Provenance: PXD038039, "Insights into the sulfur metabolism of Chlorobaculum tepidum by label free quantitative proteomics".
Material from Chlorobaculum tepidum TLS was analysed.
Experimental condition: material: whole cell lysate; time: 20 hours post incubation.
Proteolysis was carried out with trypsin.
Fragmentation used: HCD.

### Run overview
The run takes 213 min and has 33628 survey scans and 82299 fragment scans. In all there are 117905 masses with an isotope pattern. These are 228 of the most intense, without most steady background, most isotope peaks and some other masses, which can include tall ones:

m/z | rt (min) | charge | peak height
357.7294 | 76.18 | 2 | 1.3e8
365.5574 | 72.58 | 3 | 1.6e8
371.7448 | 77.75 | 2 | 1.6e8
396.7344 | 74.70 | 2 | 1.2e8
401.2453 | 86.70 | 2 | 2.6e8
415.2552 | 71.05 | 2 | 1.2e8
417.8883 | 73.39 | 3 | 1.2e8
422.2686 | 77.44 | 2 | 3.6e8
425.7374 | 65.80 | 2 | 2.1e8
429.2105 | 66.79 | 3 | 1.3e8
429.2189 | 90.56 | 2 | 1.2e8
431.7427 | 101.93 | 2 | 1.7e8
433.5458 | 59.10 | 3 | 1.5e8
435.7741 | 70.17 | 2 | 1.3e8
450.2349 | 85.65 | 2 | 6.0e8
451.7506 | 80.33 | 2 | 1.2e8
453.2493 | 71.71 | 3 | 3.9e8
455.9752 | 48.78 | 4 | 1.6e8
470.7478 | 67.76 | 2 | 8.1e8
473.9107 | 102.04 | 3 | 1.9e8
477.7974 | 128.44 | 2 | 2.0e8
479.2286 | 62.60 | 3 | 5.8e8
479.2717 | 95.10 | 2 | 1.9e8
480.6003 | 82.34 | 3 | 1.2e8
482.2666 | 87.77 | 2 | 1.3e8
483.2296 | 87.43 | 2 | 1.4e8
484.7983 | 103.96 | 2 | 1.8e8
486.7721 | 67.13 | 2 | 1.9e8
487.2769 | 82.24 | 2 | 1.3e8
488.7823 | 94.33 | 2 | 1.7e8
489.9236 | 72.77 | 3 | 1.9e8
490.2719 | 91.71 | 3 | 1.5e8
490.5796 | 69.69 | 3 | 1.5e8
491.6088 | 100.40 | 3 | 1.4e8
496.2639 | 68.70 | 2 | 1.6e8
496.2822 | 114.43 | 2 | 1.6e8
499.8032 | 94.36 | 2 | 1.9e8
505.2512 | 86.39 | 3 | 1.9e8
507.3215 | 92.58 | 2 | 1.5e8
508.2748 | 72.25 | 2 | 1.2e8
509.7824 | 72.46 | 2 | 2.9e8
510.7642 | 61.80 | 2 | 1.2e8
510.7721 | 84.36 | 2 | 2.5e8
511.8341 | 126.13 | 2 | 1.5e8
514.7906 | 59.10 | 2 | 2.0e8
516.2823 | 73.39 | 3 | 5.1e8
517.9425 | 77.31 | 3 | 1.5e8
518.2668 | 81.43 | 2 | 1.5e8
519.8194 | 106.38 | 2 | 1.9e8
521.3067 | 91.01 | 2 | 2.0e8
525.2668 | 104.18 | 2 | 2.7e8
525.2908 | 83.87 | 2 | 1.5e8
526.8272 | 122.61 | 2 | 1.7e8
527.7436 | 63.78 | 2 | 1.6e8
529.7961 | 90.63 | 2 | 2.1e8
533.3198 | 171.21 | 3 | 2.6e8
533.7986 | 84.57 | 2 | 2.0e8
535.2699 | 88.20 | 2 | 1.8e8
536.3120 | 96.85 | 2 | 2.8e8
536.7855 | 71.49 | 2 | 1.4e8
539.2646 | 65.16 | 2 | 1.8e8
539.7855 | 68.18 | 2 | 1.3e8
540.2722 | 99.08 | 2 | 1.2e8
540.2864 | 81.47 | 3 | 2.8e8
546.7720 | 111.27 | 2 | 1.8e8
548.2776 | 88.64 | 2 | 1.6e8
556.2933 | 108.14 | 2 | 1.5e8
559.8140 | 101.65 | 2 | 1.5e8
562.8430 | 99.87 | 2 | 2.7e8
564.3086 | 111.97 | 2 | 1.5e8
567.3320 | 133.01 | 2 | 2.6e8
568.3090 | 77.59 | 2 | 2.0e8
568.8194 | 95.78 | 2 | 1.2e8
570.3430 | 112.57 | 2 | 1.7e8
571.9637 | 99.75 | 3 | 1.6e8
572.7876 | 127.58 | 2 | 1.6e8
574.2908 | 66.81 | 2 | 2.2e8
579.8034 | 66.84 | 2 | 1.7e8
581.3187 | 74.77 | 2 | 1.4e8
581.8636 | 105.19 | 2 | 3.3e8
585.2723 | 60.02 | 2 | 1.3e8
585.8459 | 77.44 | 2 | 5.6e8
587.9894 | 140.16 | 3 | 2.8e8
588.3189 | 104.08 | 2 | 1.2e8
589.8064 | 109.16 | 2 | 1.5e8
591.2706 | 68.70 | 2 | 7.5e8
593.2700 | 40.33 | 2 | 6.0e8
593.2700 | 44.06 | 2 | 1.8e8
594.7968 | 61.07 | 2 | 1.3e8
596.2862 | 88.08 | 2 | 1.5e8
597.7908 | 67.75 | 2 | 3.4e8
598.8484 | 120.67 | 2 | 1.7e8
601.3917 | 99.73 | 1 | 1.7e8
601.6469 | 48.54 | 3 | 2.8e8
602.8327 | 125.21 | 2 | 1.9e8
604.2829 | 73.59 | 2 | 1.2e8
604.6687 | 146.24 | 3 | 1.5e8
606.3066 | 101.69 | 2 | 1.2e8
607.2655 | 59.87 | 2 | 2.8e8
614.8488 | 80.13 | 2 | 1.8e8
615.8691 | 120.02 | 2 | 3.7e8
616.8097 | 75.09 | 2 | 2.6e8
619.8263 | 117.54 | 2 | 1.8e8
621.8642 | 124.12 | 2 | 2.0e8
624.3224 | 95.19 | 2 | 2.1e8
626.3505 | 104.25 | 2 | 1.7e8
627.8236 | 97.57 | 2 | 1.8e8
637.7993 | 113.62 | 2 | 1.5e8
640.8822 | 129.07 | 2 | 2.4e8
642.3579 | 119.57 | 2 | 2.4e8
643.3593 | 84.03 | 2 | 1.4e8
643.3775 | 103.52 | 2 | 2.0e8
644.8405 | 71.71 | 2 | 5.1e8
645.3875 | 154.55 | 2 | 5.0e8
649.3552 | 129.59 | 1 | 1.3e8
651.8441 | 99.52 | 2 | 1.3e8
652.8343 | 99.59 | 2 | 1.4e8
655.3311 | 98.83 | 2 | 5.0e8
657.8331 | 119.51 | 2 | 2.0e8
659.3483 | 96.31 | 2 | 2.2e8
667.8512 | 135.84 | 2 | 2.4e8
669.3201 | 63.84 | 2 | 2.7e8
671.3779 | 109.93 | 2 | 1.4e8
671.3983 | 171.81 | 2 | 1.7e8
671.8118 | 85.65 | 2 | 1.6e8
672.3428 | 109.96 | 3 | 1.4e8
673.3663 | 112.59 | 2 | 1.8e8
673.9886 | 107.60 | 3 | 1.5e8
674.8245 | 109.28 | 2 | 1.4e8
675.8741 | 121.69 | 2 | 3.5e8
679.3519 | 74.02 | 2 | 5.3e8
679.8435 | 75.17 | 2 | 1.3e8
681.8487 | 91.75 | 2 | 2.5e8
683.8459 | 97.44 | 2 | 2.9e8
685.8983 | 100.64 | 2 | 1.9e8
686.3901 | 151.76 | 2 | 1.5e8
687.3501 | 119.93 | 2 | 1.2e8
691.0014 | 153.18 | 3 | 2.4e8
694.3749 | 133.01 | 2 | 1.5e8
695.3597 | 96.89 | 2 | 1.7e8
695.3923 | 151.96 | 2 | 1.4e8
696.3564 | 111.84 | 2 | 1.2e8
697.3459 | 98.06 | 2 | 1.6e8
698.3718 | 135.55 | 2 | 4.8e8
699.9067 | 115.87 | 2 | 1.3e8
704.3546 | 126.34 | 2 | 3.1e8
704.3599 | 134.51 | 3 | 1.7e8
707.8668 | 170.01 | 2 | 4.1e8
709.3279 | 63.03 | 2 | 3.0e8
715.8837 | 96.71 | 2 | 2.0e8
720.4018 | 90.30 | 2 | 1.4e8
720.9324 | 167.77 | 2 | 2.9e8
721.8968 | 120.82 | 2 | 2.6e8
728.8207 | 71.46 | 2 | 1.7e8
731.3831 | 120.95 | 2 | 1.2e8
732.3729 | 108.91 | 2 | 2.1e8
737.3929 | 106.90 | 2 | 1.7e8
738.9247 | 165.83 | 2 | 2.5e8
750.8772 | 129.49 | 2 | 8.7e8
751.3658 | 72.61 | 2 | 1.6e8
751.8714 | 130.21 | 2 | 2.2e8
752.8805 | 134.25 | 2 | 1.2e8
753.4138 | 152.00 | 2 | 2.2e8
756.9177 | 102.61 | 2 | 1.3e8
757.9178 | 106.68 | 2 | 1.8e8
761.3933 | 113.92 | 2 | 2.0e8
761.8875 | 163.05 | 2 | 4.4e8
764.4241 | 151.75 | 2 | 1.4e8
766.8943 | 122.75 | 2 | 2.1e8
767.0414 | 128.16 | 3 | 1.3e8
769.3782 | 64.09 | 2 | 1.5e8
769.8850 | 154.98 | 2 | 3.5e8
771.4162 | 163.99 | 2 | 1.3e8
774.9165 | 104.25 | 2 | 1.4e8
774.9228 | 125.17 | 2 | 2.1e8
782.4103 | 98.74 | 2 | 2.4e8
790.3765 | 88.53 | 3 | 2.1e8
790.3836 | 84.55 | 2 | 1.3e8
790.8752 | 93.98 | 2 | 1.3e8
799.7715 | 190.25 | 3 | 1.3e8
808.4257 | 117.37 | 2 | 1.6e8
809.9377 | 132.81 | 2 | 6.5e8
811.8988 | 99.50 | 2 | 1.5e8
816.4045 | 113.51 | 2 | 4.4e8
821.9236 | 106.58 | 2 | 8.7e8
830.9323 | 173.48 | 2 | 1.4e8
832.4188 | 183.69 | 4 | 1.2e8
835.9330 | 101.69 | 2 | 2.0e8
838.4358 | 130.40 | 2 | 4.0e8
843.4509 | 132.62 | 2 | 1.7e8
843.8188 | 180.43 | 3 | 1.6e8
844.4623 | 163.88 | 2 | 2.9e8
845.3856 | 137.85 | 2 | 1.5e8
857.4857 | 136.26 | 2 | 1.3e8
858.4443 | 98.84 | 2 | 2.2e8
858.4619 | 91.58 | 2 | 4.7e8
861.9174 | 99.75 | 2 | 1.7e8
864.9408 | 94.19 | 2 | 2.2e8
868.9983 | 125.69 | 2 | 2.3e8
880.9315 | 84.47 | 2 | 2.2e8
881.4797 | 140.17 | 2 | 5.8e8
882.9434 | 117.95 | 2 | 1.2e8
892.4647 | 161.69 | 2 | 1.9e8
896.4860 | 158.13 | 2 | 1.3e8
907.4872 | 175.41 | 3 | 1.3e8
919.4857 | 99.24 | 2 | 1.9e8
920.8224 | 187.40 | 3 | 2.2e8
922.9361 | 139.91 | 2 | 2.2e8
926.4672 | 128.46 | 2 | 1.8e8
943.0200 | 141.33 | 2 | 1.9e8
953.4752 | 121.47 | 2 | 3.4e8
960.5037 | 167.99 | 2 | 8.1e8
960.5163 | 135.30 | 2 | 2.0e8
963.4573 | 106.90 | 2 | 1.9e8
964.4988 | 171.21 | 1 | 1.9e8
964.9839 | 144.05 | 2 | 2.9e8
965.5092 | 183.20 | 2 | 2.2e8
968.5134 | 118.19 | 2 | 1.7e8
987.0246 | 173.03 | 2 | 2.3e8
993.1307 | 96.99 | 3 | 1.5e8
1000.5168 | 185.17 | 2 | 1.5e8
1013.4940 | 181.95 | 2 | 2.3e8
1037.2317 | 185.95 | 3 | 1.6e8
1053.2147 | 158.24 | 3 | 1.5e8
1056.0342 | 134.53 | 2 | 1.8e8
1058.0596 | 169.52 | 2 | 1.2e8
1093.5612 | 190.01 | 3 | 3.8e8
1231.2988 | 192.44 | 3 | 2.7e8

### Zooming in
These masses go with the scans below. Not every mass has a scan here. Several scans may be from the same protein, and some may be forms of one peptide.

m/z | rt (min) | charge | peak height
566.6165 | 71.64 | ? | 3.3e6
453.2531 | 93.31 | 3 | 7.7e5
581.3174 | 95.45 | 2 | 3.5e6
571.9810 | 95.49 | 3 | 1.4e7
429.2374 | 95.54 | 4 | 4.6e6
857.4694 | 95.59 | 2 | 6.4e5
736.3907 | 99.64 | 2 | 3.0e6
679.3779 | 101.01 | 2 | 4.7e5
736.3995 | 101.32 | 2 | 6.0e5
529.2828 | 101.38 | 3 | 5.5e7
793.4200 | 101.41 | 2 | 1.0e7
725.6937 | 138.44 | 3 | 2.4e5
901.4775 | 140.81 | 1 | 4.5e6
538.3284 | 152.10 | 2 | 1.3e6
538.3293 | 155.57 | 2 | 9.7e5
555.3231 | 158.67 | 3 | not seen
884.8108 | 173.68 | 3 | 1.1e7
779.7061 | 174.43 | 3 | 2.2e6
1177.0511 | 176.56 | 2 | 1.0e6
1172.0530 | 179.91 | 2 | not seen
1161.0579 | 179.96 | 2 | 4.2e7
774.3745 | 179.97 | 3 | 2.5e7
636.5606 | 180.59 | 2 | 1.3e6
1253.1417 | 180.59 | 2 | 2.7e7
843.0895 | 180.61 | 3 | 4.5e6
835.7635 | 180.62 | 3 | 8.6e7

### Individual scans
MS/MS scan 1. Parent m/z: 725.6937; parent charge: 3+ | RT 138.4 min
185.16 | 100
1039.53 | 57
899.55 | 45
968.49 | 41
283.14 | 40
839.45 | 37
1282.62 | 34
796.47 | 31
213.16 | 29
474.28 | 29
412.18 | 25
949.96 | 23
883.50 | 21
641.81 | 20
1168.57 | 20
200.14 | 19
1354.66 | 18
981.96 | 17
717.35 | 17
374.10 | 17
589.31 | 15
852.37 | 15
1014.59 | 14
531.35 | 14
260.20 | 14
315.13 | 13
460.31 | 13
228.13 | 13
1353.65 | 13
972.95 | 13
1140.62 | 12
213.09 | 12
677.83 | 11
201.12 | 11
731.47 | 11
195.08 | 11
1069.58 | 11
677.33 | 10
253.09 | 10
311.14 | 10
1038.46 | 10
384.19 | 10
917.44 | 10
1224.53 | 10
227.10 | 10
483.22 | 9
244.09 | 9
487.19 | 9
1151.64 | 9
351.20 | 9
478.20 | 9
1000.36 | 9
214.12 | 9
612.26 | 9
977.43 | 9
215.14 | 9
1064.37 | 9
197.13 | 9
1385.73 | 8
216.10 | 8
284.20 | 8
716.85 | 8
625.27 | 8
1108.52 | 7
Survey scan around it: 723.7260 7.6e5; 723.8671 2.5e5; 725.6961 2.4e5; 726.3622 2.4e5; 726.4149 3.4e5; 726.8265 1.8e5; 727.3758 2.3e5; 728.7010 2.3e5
Peptide call: VIEM(ox)DADFSHDPASIASLIK 99%
Source protein: Dolichol-phosphate mannosyltransferase (CT2018, Q8KAY2)
Ions assigned: 185.16 = a2; 213.16 = b2; 260.20 = y2; 460.31 = y4; 487.19 = int DFSH; 531.35 = y5; 731.47 = y7; 899.55 = y9; 917.44 = y17(2+); 949.96 = y18-CH4SO(2+); 972.95 = y18-H2O(2+); 981.96 = y18(2+); 1014.59 = y10; 1151.64 = y11; 1385.73 = y13
Probably co-isolated: FYAWSPPAVSLGR [z=2] - 311.14 = b2; 796.47 = y8; 883.50 = y9; 1069.58 = y10; 1140.62 = y11

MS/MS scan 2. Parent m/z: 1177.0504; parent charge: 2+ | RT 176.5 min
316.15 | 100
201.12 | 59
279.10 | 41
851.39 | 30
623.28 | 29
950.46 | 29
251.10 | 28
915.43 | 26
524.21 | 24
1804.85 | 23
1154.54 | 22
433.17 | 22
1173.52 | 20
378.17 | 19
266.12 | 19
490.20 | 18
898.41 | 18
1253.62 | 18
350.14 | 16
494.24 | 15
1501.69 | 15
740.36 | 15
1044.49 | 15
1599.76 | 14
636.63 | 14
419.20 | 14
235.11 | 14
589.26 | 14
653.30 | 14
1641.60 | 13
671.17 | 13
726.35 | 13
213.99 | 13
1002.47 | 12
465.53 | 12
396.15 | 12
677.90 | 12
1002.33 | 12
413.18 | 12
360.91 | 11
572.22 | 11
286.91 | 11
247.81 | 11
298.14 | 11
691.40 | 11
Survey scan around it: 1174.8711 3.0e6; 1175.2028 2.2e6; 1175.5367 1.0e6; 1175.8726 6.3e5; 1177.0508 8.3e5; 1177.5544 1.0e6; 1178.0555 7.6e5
Peptide call: TVDYAGFVDLVEEHQVNSW(diox)L 40%
Source protein: DsrH protein (dsrH, Q8KE35), if the peptide is right
Ions assigned: 201.12 = b2; 298.14 = b3-H2O; 316.15 = b3; 350.14 = int DYA; 378.17 = int VDY; 419.20 = y3-H2O; 494.24 = int EHQV; 524.21 = int EEHQ; 589.26 = b6-H2O; 898.41 = y7-NH3; 915.43 = y7; 1002.47 = b18(2+); 1044.49 = y8; 1173.52 = y9; 1599.76 = y13

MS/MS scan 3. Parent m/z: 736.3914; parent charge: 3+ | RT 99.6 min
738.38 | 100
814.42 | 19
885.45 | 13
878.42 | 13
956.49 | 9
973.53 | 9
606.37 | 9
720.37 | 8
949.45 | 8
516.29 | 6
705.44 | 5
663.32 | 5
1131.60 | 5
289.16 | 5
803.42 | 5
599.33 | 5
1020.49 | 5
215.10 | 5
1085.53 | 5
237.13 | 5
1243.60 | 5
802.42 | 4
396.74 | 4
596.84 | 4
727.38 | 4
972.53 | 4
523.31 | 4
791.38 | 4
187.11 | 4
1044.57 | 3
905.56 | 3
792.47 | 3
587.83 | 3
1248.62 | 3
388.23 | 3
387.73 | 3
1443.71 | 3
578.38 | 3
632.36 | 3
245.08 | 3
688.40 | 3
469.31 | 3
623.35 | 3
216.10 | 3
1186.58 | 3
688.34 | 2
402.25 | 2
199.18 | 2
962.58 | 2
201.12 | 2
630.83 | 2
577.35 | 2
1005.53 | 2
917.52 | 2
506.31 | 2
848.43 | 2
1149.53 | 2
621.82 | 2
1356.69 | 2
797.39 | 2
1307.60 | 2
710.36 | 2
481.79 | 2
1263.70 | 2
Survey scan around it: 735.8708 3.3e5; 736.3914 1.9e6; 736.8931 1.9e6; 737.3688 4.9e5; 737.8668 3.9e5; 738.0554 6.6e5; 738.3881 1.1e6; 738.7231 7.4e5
Peptide call: unidentified

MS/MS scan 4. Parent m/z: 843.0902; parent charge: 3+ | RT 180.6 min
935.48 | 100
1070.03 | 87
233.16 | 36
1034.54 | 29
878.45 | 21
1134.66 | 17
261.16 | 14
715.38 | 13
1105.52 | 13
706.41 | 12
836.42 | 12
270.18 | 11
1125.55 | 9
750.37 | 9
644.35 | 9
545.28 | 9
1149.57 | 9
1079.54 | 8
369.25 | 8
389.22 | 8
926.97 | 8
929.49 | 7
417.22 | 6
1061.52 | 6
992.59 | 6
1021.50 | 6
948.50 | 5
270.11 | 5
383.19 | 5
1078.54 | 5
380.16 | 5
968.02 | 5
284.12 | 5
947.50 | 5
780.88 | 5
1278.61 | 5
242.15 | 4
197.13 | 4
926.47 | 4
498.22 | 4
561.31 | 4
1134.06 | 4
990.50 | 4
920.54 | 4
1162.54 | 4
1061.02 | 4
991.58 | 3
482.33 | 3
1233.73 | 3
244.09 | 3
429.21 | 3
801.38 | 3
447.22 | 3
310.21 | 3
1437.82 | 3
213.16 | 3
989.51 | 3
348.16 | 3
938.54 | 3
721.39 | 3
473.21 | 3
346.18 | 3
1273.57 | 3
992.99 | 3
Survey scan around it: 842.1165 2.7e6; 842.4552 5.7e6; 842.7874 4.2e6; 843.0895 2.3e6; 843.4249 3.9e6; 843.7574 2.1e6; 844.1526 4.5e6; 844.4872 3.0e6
Peptide call: FLQPGDPVLFIEDGVYAVQAGNR and a sodium ion in place of a proton (+21.982 Da), position not fixed by the fragments 90%
Source protein: DsrH protein (dsrH, Q8KE35)
Ions assigned: 197.13 = int PV; 213.16 = int VL; 233.16 = a2; 242.15 = int LQ; 261.16 = b2; 310.21 = int PVL; 346.18 = y3; 389.22 = b3; 417.22 = y4; 447.22 = int D(na)PVL; 545.28 = y5; 644.35 = y6; 715.38 = y7; 878.45 = y8; 989.51 = b9; 992.99 = y18(2+); 1021.50 = y19(2+); 1034.54 = y10; 1061.02 = y20-H2O(2+); 1061.52 = y20-NH3(2+); 1070.03 = y20(2+); 1125.55 = y21-NH3(2+); 1134.06 = y21(2+); 1149.57 = y11; 1278.61 = y12

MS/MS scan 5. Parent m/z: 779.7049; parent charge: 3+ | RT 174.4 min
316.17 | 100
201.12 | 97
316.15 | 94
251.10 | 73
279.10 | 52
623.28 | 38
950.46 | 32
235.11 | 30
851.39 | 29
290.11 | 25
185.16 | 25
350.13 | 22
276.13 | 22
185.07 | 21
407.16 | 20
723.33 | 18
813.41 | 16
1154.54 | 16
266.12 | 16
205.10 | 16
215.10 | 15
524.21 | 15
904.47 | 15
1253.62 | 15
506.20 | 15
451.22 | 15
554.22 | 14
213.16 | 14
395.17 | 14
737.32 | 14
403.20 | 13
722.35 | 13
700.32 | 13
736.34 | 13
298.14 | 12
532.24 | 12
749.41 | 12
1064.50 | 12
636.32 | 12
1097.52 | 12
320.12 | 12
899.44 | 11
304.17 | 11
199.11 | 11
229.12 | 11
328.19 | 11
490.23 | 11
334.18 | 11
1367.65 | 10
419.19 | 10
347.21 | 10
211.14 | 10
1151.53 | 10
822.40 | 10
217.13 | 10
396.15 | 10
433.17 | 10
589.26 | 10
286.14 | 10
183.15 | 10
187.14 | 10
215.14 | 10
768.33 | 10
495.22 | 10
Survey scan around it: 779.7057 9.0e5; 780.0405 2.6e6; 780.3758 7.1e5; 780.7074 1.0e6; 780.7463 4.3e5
Peptide call: TVDYAGFVDLVEEHQVNSW(ox)L 40%
Source protein: DsrH protein (dsrH, Q8KE35), if the peptide is right
Ions assigned: 201.12 = b2; 276.13 = int AGF; 298.14 = b3-H2O; 304.17 = int GFV; 316.15 = b3; 316.17 = y2-H2O; 328.19 = int VDL; 334.18 = y2; 350.13 = int DYA; 395.17 = int EHQ; 396.15 = int EEH; 403.20 = y3-H2O; 407.16 = int DYAG; 419.19 = int GFVD; 495.22 = int VEEH; 524.21 = int EEHQ; 532.24 = b5-H2O; 589.26 = b6-H2O; 736.34 = b7-H2O; 899.44 = y7; 950.46 = b17-NH3(2+)

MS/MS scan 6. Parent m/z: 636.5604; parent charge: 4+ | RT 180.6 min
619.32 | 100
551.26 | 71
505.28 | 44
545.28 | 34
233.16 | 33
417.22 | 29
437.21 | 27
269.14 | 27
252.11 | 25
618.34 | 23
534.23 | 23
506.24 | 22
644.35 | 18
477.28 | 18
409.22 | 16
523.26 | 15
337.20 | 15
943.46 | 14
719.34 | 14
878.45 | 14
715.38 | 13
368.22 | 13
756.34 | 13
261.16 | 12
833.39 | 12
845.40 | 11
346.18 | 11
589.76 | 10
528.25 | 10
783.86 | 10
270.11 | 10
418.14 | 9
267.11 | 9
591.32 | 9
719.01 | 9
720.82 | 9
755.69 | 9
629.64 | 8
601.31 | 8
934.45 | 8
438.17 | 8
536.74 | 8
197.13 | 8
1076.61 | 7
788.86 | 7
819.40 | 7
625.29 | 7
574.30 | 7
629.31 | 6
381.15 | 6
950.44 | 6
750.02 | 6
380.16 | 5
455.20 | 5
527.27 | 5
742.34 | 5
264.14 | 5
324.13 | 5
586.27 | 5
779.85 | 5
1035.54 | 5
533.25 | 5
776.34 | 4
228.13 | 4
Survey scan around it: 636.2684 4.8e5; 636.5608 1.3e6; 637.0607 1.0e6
Peptide call: FLQPGDPVLFIEDGVYAVQAGNR and a calcium ion in place of two protons (+37.947 Da), position not fixed by the fragments 40%
Source protein: DsrH protein (dsrH, Q8KE35), if the peptide is right
Ions assigned: 233.16 = a2; 261.16 = b2; 270.11 = int PGD; 346.18 = y3; 417.22 = y4; 528.25 = y5-NH3; 545.28 = y5; 644.35 = y6; 715.38 = y7; 779.85 = y14-H2O(2+); 788.86 = y14(2+); 845.40 = y15(2+); 878.45 = y8; 934.45 = y17-H2O(2+); 943.46 = y17(2+)

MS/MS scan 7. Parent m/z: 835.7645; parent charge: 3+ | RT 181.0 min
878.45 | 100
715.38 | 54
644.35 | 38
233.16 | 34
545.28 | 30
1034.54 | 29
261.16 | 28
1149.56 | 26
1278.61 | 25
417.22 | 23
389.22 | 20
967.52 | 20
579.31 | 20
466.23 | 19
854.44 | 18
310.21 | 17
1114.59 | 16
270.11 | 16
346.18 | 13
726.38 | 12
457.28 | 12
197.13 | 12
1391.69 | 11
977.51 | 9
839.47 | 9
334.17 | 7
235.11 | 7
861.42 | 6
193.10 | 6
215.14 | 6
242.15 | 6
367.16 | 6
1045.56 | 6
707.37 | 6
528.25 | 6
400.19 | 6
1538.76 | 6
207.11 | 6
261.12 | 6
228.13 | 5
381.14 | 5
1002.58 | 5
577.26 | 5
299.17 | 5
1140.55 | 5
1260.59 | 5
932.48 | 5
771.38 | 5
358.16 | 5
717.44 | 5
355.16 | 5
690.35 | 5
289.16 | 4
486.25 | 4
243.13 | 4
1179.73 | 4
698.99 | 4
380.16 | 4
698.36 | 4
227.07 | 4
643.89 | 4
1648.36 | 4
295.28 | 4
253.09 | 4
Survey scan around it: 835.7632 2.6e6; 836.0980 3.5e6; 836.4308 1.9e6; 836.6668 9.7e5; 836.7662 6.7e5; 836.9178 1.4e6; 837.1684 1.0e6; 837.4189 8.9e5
Against scan 4, this peptide measures about 21.98 Da lighter. Recurring here: scan 4's y4, y5, y6, y7, y8, y10, y11 and y12. Shifted by that mass: that scan's b9 to 967.52.
Peptide call: FLQPGDPVLFIEDGVYAVQAGNR 99%
Source protein: DsrH protein (dsrH, Q8KE35)
Ions assigned: 197.13 = int PV; 207.11 = int YA-CO; 215.14 = int IE-CO; 228.13 = int VQ; 233.16 = a2; 235.11 = int YA; 242.15 = int LQ; 243.13 = int IE; 261.16 = b2; 270.11 = int PGD; 289.16 = y2; 299.17 = int AVQ; 310.21 = int PVL; 334.17 = int VYA; 346.18 = y3; 358.16 = int IED; 367.16 = int PGDP; 389.22 = b3; 400.19 = y4-NH3; 417.22 = y4; 457.28 = int PVLF; 466.23 = int PGDPV; 528.25 = y5-NH3; 545.28 = y5; 579.31 = int PGDPVL; 644.35 = y6; 715.38 = y7; 854.44 = b8; 861.42 = y8-NH3; 878.45 = y8; 967.52 = b9; 977.51 = y9; 1034.54 = y10; 1114.59 = b10; 1149.56 = y11; 1260.59 = y12-H2O; 1278.61 = y12; 1391.69 = y13; 1538.76 = y14

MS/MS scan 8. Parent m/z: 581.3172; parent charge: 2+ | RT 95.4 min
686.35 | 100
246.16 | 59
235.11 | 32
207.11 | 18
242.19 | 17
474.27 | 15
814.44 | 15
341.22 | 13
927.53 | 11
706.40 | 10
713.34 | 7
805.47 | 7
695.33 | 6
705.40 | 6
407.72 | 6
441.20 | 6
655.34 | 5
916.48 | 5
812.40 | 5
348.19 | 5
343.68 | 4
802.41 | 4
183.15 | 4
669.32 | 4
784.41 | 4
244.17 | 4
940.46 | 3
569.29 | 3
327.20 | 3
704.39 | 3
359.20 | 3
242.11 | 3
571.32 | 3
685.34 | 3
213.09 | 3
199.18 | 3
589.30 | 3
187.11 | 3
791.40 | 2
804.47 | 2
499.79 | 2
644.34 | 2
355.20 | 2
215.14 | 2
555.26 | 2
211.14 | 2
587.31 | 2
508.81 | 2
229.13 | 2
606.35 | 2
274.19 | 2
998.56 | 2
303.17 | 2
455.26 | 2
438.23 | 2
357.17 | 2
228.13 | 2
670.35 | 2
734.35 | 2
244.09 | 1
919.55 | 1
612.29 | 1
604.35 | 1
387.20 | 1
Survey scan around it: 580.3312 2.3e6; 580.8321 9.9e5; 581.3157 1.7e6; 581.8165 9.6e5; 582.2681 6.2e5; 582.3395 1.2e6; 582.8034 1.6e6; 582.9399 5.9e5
Peptide call: YALKPDLDAR 99%
Source protein: DsrH protein (dsrH, Q8KE35)
Ions assigned: 207.11 = a2; 213.09 = int PD; 229.13 = y2-NH3; 235.11 = b2; 242.19 = int LK; 246.16 = y2; 343.68 = y6(2+); 348.19 = b3; 407.72 = y7(2+); 441.20 = int PDLD; 455.26 = y8-H2O(2+); 474.27 = y4; 499.79 = y9(2+); 589.30 = y5; 669.32 = y6-NH3; 670.35 = b6-H2O; 686.35 = y6; 814.44 = y7; 916.48 = b8; 927.53 = y8; 998.56 = y9

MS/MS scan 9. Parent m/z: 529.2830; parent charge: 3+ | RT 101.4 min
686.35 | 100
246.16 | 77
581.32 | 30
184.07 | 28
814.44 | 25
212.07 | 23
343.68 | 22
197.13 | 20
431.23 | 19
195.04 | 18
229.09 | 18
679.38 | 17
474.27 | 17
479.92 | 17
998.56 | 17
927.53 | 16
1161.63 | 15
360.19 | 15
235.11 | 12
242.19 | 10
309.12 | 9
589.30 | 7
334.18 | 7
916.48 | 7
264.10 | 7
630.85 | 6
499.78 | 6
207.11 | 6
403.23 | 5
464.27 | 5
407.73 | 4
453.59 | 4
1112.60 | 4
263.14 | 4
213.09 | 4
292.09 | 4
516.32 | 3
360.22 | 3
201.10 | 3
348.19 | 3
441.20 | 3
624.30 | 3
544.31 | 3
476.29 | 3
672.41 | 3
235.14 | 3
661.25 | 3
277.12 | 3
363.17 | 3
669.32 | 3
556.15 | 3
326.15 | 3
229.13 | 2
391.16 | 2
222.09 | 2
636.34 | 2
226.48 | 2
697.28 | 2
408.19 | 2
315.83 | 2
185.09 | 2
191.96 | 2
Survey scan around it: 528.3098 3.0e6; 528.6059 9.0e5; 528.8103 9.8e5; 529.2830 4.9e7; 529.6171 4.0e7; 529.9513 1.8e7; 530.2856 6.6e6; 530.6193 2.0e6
Against scan 8, the neutral mass is about 424.21 Da heavier. The peaks in common include that scan's y5, y6, y6(2+), y7, y7(2+), y8, y9 and y9(2+).
Peptide call: NNPVYALKPDLDAR 99%
Source protein: DsrH protein (dsrH, Q8KE35)
Ions assigned: 185.09 = int PD-CO; 197.13 = int PV; 201.10 = a2; 207.11 = int YA-CO; 212.07 = b2-NH3; 213.09 = int PD; 229.09 = b2; 229.13 = y2-NH3; 235.11 = int YA; 235.14 = int VY-CO; 242.19 = int LK; 246.16 = y2; 263.14 = int VY; 309.12 = b3-NH3; 326.15 = b3; 334.18 = int VYA; 343.68 = y6(2+); 348.19 = int YAL; 360.19 = int PVY; 407.73 = y7(2+); 408.19 = b4-NH3; 431.23 = int PVYA; 441.20 = int PDLD; 464.27 = y8(2+); 474.27 = y4; 476.29 = int YALK; 499.78 = y9(2+); 544.31 = int PVYAL; 581.32 = y10(2+); 589.30 = y5; 630.85 = y11(2+); 669.32 = y6-NH3; 672.41 = int PVYALK; 679.38 = y12(2+); 686.35 = y6; 814.44 = y7; 927.53 = y8; 998.56 = y9; 1161.63 = y10

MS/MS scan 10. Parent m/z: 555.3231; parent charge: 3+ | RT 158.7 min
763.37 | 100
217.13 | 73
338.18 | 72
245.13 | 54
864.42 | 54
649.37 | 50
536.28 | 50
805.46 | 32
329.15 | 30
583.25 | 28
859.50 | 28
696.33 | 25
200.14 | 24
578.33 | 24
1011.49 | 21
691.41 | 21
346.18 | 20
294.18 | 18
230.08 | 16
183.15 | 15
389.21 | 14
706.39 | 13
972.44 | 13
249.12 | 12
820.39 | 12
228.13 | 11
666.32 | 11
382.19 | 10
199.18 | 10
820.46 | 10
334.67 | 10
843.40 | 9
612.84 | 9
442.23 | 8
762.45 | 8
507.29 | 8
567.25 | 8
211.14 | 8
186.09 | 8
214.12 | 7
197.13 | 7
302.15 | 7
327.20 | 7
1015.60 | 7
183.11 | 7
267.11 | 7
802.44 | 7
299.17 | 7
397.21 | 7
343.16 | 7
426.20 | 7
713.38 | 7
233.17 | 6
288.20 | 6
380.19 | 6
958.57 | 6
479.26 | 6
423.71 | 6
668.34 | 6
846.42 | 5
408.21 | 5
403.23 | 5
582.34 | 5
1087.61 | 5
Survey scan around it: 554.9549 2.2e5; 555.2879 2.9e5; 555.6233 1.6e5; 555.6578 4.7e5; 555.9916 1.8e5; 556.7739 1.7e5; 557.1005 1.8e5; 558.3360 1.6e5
Peptide call: NLVIHEVPIIFVDR 99%
Source protein: Dolichol-phosphate mannosyltransferase (CT2018, Q8KAY2)
Ions assigned: 200.14 = a2; 228.13 = b2; 327.20 = b3; 380.19 = int IHE; 389.21 = y3; 403.23 = b7(2+); 479.26 = int VIHE; 536.28 = y4; 612.84 = y10(2+); 649.37 = y5; 706.39 = b6; 762.45 = y6; 805.46 = b7; 859.50 = y7; 958.57 = y8; 1015.60 = b9; 1087.61 = y9
Probably co-isolated: STQHEIFELANVFK [z=3] - 294.18 = y2; 507.29 = y4; 578.33 = y5; 583.25 = b5; 691.41 = y6; 696.33 = b6; 820.46 = y7; 843.40 = b7; 972.44 = b8

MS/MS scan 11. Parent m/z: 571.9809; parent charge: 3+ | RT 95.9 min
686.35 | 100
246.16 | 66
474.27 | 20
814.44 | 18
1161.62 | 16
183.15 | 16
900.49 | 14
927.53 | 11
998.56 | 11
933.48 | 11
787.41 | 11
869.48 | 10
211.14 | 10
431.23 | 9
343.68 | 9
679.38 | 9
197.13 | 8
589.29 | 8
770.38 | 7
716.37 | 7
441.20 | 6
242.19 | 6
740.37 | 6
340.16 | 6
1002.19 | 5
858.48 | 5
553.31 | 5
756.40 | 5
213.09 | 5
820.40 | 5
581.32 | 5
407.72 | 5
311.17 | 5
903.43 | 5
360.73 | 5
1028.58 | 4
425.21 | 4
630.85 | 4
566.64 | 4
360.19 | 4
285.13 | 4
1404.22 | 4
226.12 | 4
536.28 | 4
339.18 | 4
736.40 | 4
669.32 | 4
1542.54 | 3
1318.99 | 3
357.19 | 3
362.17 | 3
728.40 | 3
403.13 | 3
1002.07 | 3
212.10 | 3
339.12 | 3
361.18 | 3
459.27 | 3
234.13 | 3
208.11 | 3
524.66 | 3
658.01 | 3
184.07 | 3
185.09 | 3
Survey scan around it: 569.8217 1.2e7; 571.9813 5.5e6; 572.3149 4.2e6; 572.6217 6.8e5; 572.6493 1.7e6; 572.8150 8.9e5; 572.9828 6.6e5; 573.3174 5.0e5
Compared with scan 9, the neutral mass is about 128.09 Da heavier. Shared peaks include that scan's y7, y7(2+), y8, y9, y10, y10(2+), y11(2+) and y12(2+). Moved by the same mass: that scan's b2 to 357.19 (b3 here).
Peptide call: KNNPVYALKPDLDAR 99%
Source protein: DsrH protein (dsrH, Q8KE35)
Ions assigned: 185.09 = int PD-CO; 197.13 = int PV; 212.10 = int NP; 213.09 = int PD; 226.12 = b2-NH3; 242.19 = int LK; 246.16 = y2; 311.17 = int NPV; 339.18 = b3-H2O; 340.16 = b3-NH3; 343.68 = y6(2+); 357.19 = b3; 360.19 = int PVY; 361.18 = y3; 407.72 = y7(2+); 425.21 = int NNPV; 431.23 = int PVYA; 441.20 = int PDLD; 474.27 = y4; 536.28 = b5-NH3; 553.31 = b5; 581.32 = y10(2+); 589.29 = y5; 630.85 = y11(2+); 669.32 = y6-NH3; 679.38 = y12(2+); 686.35 = y6; 716.37 = b6; 736.40 = y13(2+); 770.38 = b7-NH3; 787.41 = b7; 814.44 = y7; 900.49 = b8; 927.53 = y8; 998.56 = y9; 1028.58 = b9; 1161.62 = y10

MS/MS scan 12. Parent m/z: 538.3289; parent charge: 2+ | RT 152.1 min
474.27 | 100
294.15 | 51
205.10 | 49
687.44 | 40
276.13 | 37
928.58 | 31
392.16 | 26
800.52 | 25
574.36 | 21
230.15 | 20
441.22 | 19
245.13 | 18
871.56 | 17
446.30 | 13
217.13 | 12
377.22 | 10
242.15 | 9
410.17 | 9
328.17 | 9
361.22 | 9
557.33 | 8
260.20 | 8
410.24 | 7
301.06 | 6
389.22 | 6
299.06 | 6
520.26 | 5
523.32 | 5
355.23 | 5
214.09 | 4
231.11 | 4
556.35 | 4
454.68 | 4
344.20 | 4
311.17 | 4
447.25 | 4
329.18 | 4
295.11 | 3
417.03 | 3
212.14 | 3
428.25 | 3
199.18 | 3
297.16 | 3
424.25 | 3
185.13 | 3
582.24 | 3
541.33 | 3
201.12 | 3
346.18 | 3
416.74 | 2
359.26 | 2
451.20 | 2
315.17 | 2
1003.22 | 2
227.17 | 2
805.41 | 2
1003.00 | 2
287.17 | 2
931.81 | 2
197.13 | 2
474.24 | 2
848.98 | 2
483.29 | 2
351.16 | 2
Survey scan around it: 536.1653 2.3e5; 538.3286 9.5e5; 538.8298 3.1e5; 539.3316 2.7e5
Peptide call: FGALIQSVLK 99%
Source protein: DsrH protein (dsrH, Q8KE35)
Ions assigned: 205.10 = b2; 242.15 = int GAL; 260.20 = y2; 276.13 = b3; 297.16 = int QSV-H2O; 311.17 = int IQS-H2O; 315.17 = int QSV; 329.18 = int IQS; 355.23 = int LIQ; 359.26 = y3; 361.22 = a4; 389.22 = b4; 428.25 = int IQSV; 446.30 = y4; 556.35 = y5-H2O; 557.33 = y5-NH3; 574.36 = y5; 687.44 = y6; 800.52 = y7; 871.56 = y8; 928.58 = y9

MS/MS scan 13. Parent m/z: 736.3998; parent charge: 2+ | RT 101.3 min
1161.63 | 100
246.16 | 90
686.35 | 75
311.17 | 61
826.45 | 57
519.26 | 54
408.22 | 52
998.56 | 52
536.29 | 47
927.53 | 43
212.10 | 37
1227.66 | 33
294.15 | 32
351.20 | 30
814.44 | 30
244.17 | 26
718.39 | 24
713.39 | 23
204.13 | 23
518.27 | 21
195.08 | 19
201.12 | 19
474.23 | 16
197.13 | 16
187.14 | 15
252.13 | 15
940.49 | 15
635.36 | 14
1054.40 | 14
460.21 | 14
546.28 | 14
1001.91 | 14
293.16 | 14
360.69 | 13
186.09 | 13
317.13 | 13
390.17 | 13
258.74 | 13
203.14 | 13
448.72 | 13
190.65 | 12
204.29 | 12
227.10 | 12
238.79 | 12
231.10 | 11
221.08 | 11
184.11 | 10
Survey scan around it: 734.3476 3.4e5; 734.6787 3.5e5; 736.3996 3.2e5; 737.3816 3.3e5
Compared with scan 9, the neutral mass is about 114.04 Da lighter. Recurring here: scan 9's y2, y6, y7, y8, y9 and y10. Moved by the same mass: that scan's b3 to 212.10 (b2 here).
Peptide call: NPVYALKPDLDAR 99%
Source protein: DsrH protein (dsrH, Q8KE35)
Ions assigned: 184.11 = a2; 195.08 = b2-NH3; 197.13 = int PV; 212.10 = b2; 246.16 = y2; 293.16 = b3-H2O; 294.15 = b3-NH3; 311.17 = b3; 474.23 = b4; 686.35 = y6; 814.44 = y7; 927.53 = y8; 998.56 = y9; 1161.63 = y10

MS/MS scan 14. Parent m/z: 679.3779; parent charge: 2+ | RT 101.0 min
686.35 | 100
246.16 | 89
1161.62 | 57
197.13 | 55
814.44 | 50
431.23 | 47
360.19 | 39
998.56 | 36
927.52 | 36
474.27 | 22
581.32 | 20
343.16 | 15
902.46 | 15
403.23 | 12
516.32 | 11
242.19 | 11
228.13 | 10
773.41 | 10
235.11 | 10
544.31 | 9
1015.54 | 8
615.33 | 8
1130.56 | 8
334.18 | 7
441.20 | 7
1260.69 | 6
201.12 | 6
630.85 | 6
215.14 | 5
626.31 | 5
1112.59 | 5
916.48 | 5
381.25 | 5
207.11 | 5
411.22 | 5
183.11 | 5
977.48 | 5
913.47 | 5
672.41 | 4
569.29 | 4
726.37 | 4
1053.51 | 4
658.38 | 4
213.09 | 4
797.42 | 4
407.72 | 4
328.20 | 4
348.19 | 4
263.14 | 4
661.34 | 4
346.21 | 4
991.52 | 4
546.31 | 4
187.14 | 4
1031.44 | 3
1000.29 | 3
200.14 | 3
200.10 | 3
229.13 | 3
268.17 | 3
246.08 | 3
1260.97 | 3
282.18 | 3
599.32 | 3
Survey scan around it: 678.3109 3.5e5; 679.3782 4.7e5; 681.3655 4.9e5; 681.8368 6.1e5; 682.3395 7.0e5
Against scan 13, this peptide measures about 114.04 Da lighter. Recurring here: that scan's y2, y6, y7, y8, y9 and y10. Shifted by that mass: that scan's b3 to 197.13 (b2 here), b4 to 360.19 (b3 here).
Peptide call: PVYALKPDLDAR 99%
Source protein: DsrH protein (dsrH, Q8KE35)
Ions assigned: 197.13 = b2; 207.11 = int YA-CO; 213.09 = int PD; 229.13 = y2-NH3; 235.11 = int YA; 242.19 = int LK; 246.16 = y2; 263.14 = int VY; 334.18 = int VYA; 348.19 = int YAL; 360.19 = b3; 403.23 = a4; 407.72 = y7(2+); 431.23 = b4; 441.20 = int PDLD; 474.27 = y4; 516.32 = a5; 544.31 = b5; 581.32 = y10(2+); 630.85 = y11(2+); 672.41 = b6; 686.35 = y6; 797.42 = y7-NH3; 814.44 = y7; 927.52 = y8; 998.56 = y9; 1112.59 = b10; 1161.62 = y10; 1260.69 = y11

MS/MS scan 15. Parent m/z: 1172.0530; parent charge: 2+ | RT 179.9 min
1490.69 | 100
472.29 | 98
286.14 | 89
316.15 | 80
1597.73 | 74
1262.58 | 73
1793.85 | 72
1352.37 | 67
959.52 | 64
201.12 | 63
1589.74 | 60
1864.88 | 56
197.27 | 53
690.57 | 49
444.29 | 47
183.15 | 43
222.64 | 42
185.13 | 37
Peptide call: TVDYAGFVDLVEEHQVNSWL plus a sodium ion in place of a proton (+21.982 Da), site not determined 40%
Source protein: DsrH protein (dsrH, Q8KE35), if the peptide is right
Ions assigned: 201.12 = b2; 316.15 = b3; 1262.58 = y10; 1490.69 = y12; 1589.74 = y13; 1597.73 = b14; 1793.85 = y15; 1864.88 = y16

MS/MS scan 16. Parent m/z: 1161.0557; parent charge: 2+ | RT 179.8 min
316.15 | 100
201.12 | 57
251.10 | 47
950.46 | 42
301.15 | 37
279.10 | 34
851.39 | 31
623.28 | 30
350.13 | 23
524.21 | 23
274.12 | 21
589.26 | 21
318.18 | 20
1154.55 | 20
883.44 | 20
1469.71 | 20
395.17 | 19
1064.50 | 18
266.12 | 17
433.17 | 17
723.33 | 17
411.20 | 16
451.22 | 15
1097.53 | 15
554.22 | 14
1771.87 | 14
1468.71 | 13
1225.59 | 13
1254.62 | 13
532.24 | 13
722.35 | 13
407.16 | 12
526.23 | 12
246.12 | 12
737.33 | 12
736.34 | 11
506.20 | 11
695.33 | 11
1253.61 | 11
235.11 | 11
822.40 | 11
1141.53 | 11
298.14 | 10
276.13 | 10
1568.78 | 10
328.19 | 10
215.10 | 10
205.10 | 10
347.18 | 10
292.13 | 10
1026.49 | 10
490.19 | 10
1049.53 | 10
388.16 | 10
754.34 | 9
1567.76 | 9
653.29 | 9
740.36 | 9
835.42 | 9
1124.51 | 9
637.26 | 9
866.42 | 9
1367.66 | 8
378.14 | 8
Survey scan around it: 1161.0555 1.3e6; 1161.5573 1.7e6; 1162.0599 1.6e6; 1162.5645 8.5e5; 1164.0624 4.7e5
Peptide call: TVDYAGFVDLVEEHQVNSWL 90%
Source protein: DsrH protein (dsrH, Q8KE35)
Ions assigned: 201.12 = b2; 276.13 = int AGF; 292.13 = int YAG; 298.14 = b3-H2O; 316.15 = b3; 318.18 = y2; 328.19 = int VDL; 350.13 = int DYA; 388.16 = int NSW; 395.17 = int EHQ; 407.16 = int DYAG; 524.21 = int EEHQ; 532.24 = b5-H2O; 589.26 = b6-H2O; 754.34 = b7; 866.42 = y7-NH3; 883.44 = y7; 1124.51 = y9-NH3; 1141.53 = y9; 1468.71 = y12; 1469.71 = y12 13C; 1567.76 = y13; 1771.87 = y15

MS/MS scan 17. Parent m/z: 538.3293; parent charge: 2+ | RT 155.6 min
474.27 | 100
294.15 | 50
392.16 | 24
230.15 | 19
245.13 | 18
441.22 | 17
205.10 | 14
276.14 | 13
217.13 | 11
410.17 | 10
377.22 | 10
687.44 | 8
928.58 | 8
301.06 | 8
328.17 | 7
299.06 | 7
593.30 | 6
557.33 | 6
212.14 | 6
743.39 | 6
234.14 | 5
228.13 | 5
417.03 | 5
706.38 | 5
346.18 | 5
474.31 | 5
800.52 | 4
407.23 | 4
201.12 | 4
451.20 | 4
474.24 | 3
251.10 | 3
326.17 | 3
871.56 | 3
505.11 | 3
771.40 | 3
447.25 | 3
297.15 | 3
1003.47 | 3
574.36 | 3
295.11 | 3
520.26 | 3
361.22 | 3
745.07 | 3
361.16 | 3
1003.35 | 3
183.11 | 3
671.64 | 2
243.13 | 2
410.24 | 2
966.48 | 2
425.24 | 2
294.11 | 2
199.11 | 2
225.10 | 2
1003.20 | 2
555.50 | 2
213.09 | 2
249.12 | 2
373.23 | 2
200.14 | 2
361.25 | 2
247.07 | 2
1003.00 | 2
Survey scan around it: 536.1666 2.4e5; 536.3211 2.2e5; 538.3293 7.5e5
The same precursor as scan 12, but 3 min later. The peaks in common include that scan's b2, b3, y5, y6, y7, y8 and y9.
Peptide call: FGALIQSVLK 90%
Source protein: DsrH protein (dsrH, Q8KE35)
Ions assigned: 205.10 = b2; 276.14 = b3; 557.33 = y5-NH3; 574.36 = y5; 687.44 = y6; 800.52 = y7; 871.56 = y8; 928.58 = y9

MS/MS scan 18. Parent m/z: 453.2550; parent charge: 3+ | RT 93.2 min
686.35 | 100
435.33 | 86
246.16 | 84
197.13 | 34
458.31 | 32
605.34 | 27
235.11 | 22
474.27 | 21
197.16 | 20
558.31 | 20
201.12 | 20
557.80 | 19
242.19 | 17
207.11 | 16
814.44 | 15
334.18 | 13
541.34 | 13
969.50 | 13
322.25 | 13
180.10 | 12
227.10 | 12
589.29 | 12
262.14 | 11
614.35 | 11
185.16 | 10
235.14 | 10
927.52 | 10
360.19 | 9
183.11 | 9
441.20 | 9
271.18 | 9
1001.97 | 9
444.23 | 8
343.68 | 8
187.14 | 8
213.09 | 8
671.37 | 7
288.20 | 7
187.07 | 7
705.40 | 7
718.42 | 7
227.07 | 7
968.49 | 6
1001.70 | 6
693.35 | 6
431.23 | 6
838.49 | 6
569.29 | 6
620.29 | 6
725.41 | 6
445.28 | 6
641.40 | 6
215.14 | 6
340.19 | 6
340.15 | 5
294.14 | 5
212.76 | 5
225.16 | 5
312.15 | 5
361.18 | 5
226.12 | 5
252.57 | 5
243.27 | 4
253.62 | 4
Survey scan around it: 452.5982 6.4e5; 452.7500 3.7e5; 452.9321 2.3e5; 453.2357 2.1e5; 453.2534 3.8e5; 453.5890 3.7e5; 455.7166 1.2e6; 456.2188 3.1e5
Same neutral mass as scan 14, in a different charge state, but 8 min earlier. Recurring here: that scan's b2, b3, b4, y2, y4, y6, y7 and y8.
Peptide call: PVYALKPDLDAR 99%
Source protein: DsrH protein (dsrH, Q8KE35)
Ions assigned: 197.13 = b2; 246.16 = y2; 334.18 = int VYA; 343.68 = y6(2+); 360.19 = b3; 361.18 = y3; 431.23 = b4; 441.20 = int PDLD; 474.27 = y4; 589.29 = y5; 686.35 = y6; 814.44 = y7; 927.52 = y8

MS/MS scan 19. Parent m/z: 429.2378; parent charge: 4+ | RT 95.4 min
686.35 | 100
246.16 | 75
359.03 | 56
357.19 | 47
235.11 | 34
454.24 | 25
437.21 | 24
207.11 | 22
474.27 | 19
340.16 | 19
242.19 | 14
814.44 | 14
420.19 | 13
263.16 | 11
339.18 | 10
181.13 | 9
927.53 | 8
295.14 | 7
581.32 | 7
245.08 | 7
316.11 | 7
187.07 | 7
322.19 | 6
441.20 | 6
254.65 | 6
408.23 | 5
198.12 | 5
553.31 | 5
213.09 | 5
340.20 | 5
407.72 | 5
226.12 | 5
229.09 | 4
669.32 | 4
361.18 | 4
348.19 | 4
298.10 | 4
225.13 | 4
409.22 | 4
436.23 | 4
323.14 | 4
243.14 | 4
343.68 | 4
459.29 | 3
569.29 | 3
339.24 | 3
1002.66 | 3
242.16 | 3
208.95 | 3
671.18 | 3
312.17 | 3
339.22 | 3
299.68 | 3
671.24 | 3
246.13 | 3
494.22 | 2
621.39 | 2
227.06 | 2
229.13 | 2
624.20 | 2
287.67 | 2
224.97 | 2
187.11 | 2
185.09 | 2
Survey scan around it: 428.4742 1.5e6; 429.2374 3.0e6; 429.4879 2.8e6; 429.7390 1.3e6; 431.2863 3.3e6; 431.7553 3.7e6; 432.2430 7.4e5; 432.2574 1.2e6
The same neutral mass as scan 11, at another charge. The peaks in common include scan 11's y3, y4, y6, y6(2+), y7, y7(2+), y8 and y10(2+).
Peptide call: KNNPVYALKPDLDAR 99%
Source protein: DsrH protein (dsrH, Q8KE35)
Ions assigned: 185.09 = int PD-CO; 187.07 = int DA; 207.11 = int YA-CO; 213.09 = int PD; 225.13 = b2-H2O; 226.12 = b2-NH3; 229.09 = int NN; 229.13 = y2-NH3; 235.11 = int YA; 242.19 = int LK; 243.14 = b2; 246.16 = y2; 339.18 = b3-H2O; 339.24 = int LKP; 340.16 = b3-NH3; 343.68 = y6(2+); 348.19 = int YAL; 357.19 = b3; 361.18 = y3; 407.72 = y7(2+); 436.23 = b4-H2O; 437.21 = b4-NH3; 441.20 = int PDLD; 454.24 = b4; 474.27 = y4; 553.31 = b5; 581.32 = y10(2+); 669.32 = y6-NH3; 686.35 = y6; 814.44 = y7; 927.53 = y8

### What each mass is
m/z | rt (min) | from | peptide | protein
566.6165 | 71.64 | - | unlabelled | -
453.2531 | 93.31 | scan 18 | PVYALKPDLDAR | dsrH
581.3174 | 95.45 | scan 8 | YALKPDLDAR | dsrH
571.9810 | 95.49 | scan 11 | KNNPVYALKPDLDAR | dsrH
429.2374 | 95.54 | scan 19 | KNNPVYALKPDLDAR | dsrH
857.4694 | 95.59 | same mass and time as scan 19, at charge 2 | KNNPVYALKPDLDAR | dsrH
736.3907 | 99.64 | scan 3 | unlabelled | -
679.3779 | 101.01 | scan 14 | PVYALKPDLDAR | dsrH
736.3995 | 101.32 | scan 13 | NPVYALKPDLDAR | dsrH
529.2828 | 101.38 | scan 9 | NNPVYALKPDLDAR | dsrH
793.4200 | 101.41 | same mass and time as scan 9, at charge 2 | NNPVYALKPDLDAR | dsrH
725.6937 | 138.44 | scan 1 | VIEM(ox)DADFSHDPASIASLIK | Dolichol-phosphate mannosyltransferase (Q8KAY2)
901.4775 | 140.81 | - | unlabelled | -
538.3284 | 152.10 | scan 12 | FGALIQSVLK | dsrH
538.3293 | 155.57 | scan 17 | FGALIQSVLK | dsrH
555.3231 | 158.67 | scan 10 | NLVIHEVPIIFVDR | Dolichol-phosphate mannosyltransferase (Q8KAY2)
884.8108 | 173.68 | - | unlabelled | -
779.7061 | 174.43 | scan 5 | TVDYAGFVDLVEEHQVNSW(ox)L (only a guess) | dsrH, if the peptide is right
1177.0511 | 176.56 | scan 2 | TVDYAGFVDLVEEHQVNSW(diox)L (only a guess) | dsrH, if the peptide is right
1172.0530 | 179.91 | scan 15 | TVDYAGFVDLVEEHQVNSWL plus a sodium ion in place of a proton (+21.982 Da), site not determined (only a guess) | dsrH, if the peptide is right
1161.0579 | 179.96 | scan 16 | TVDYAGFVDLVEEHQVNSWL | dsrH
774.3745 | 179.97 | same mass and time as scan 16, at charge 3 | TVDYAGFVDLVEEHQVNSWL | dsrH
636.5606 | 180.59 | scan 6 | FLQPGDPVLFIEDGVYAVQAGNR with a calcium ion in place of two protons (+37.947 Da) (unlocalised) (only a guess) | dsrH, if the peptide is right
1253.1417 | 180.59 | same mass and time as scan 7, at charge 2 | FLQPGDPVLFIEDGVYAVQAGNR | dsrH
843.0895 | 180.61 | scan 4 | FLQPGDPVLFIEDGVYAVQAGNR, carrying a sodium ion in place of a proton (+21.982 Da) at an undetermined site | dsrH
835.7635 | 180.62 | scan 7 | FLQPGDPVLFIEDGVYAVQAGNR | dsrH

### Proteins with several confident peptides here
- Scans 1 and 10: 2 peptides of Dolichol-phosphate mannosyltransferase (CT2018, Q8KAY2). These scans cover residues 91-110 and 198-211 of its 242 residues.
- Scans 4, 7, 8, 9, 11, 12, 13, 14, 16, 17, 18 and 19: 8 peptides of DsrH protein (dsrH, Q8KE35). These scans cover residues 21-68 and 79-98 of its 98 residues. Scans 2, 5, 6 and 15 may belong here too.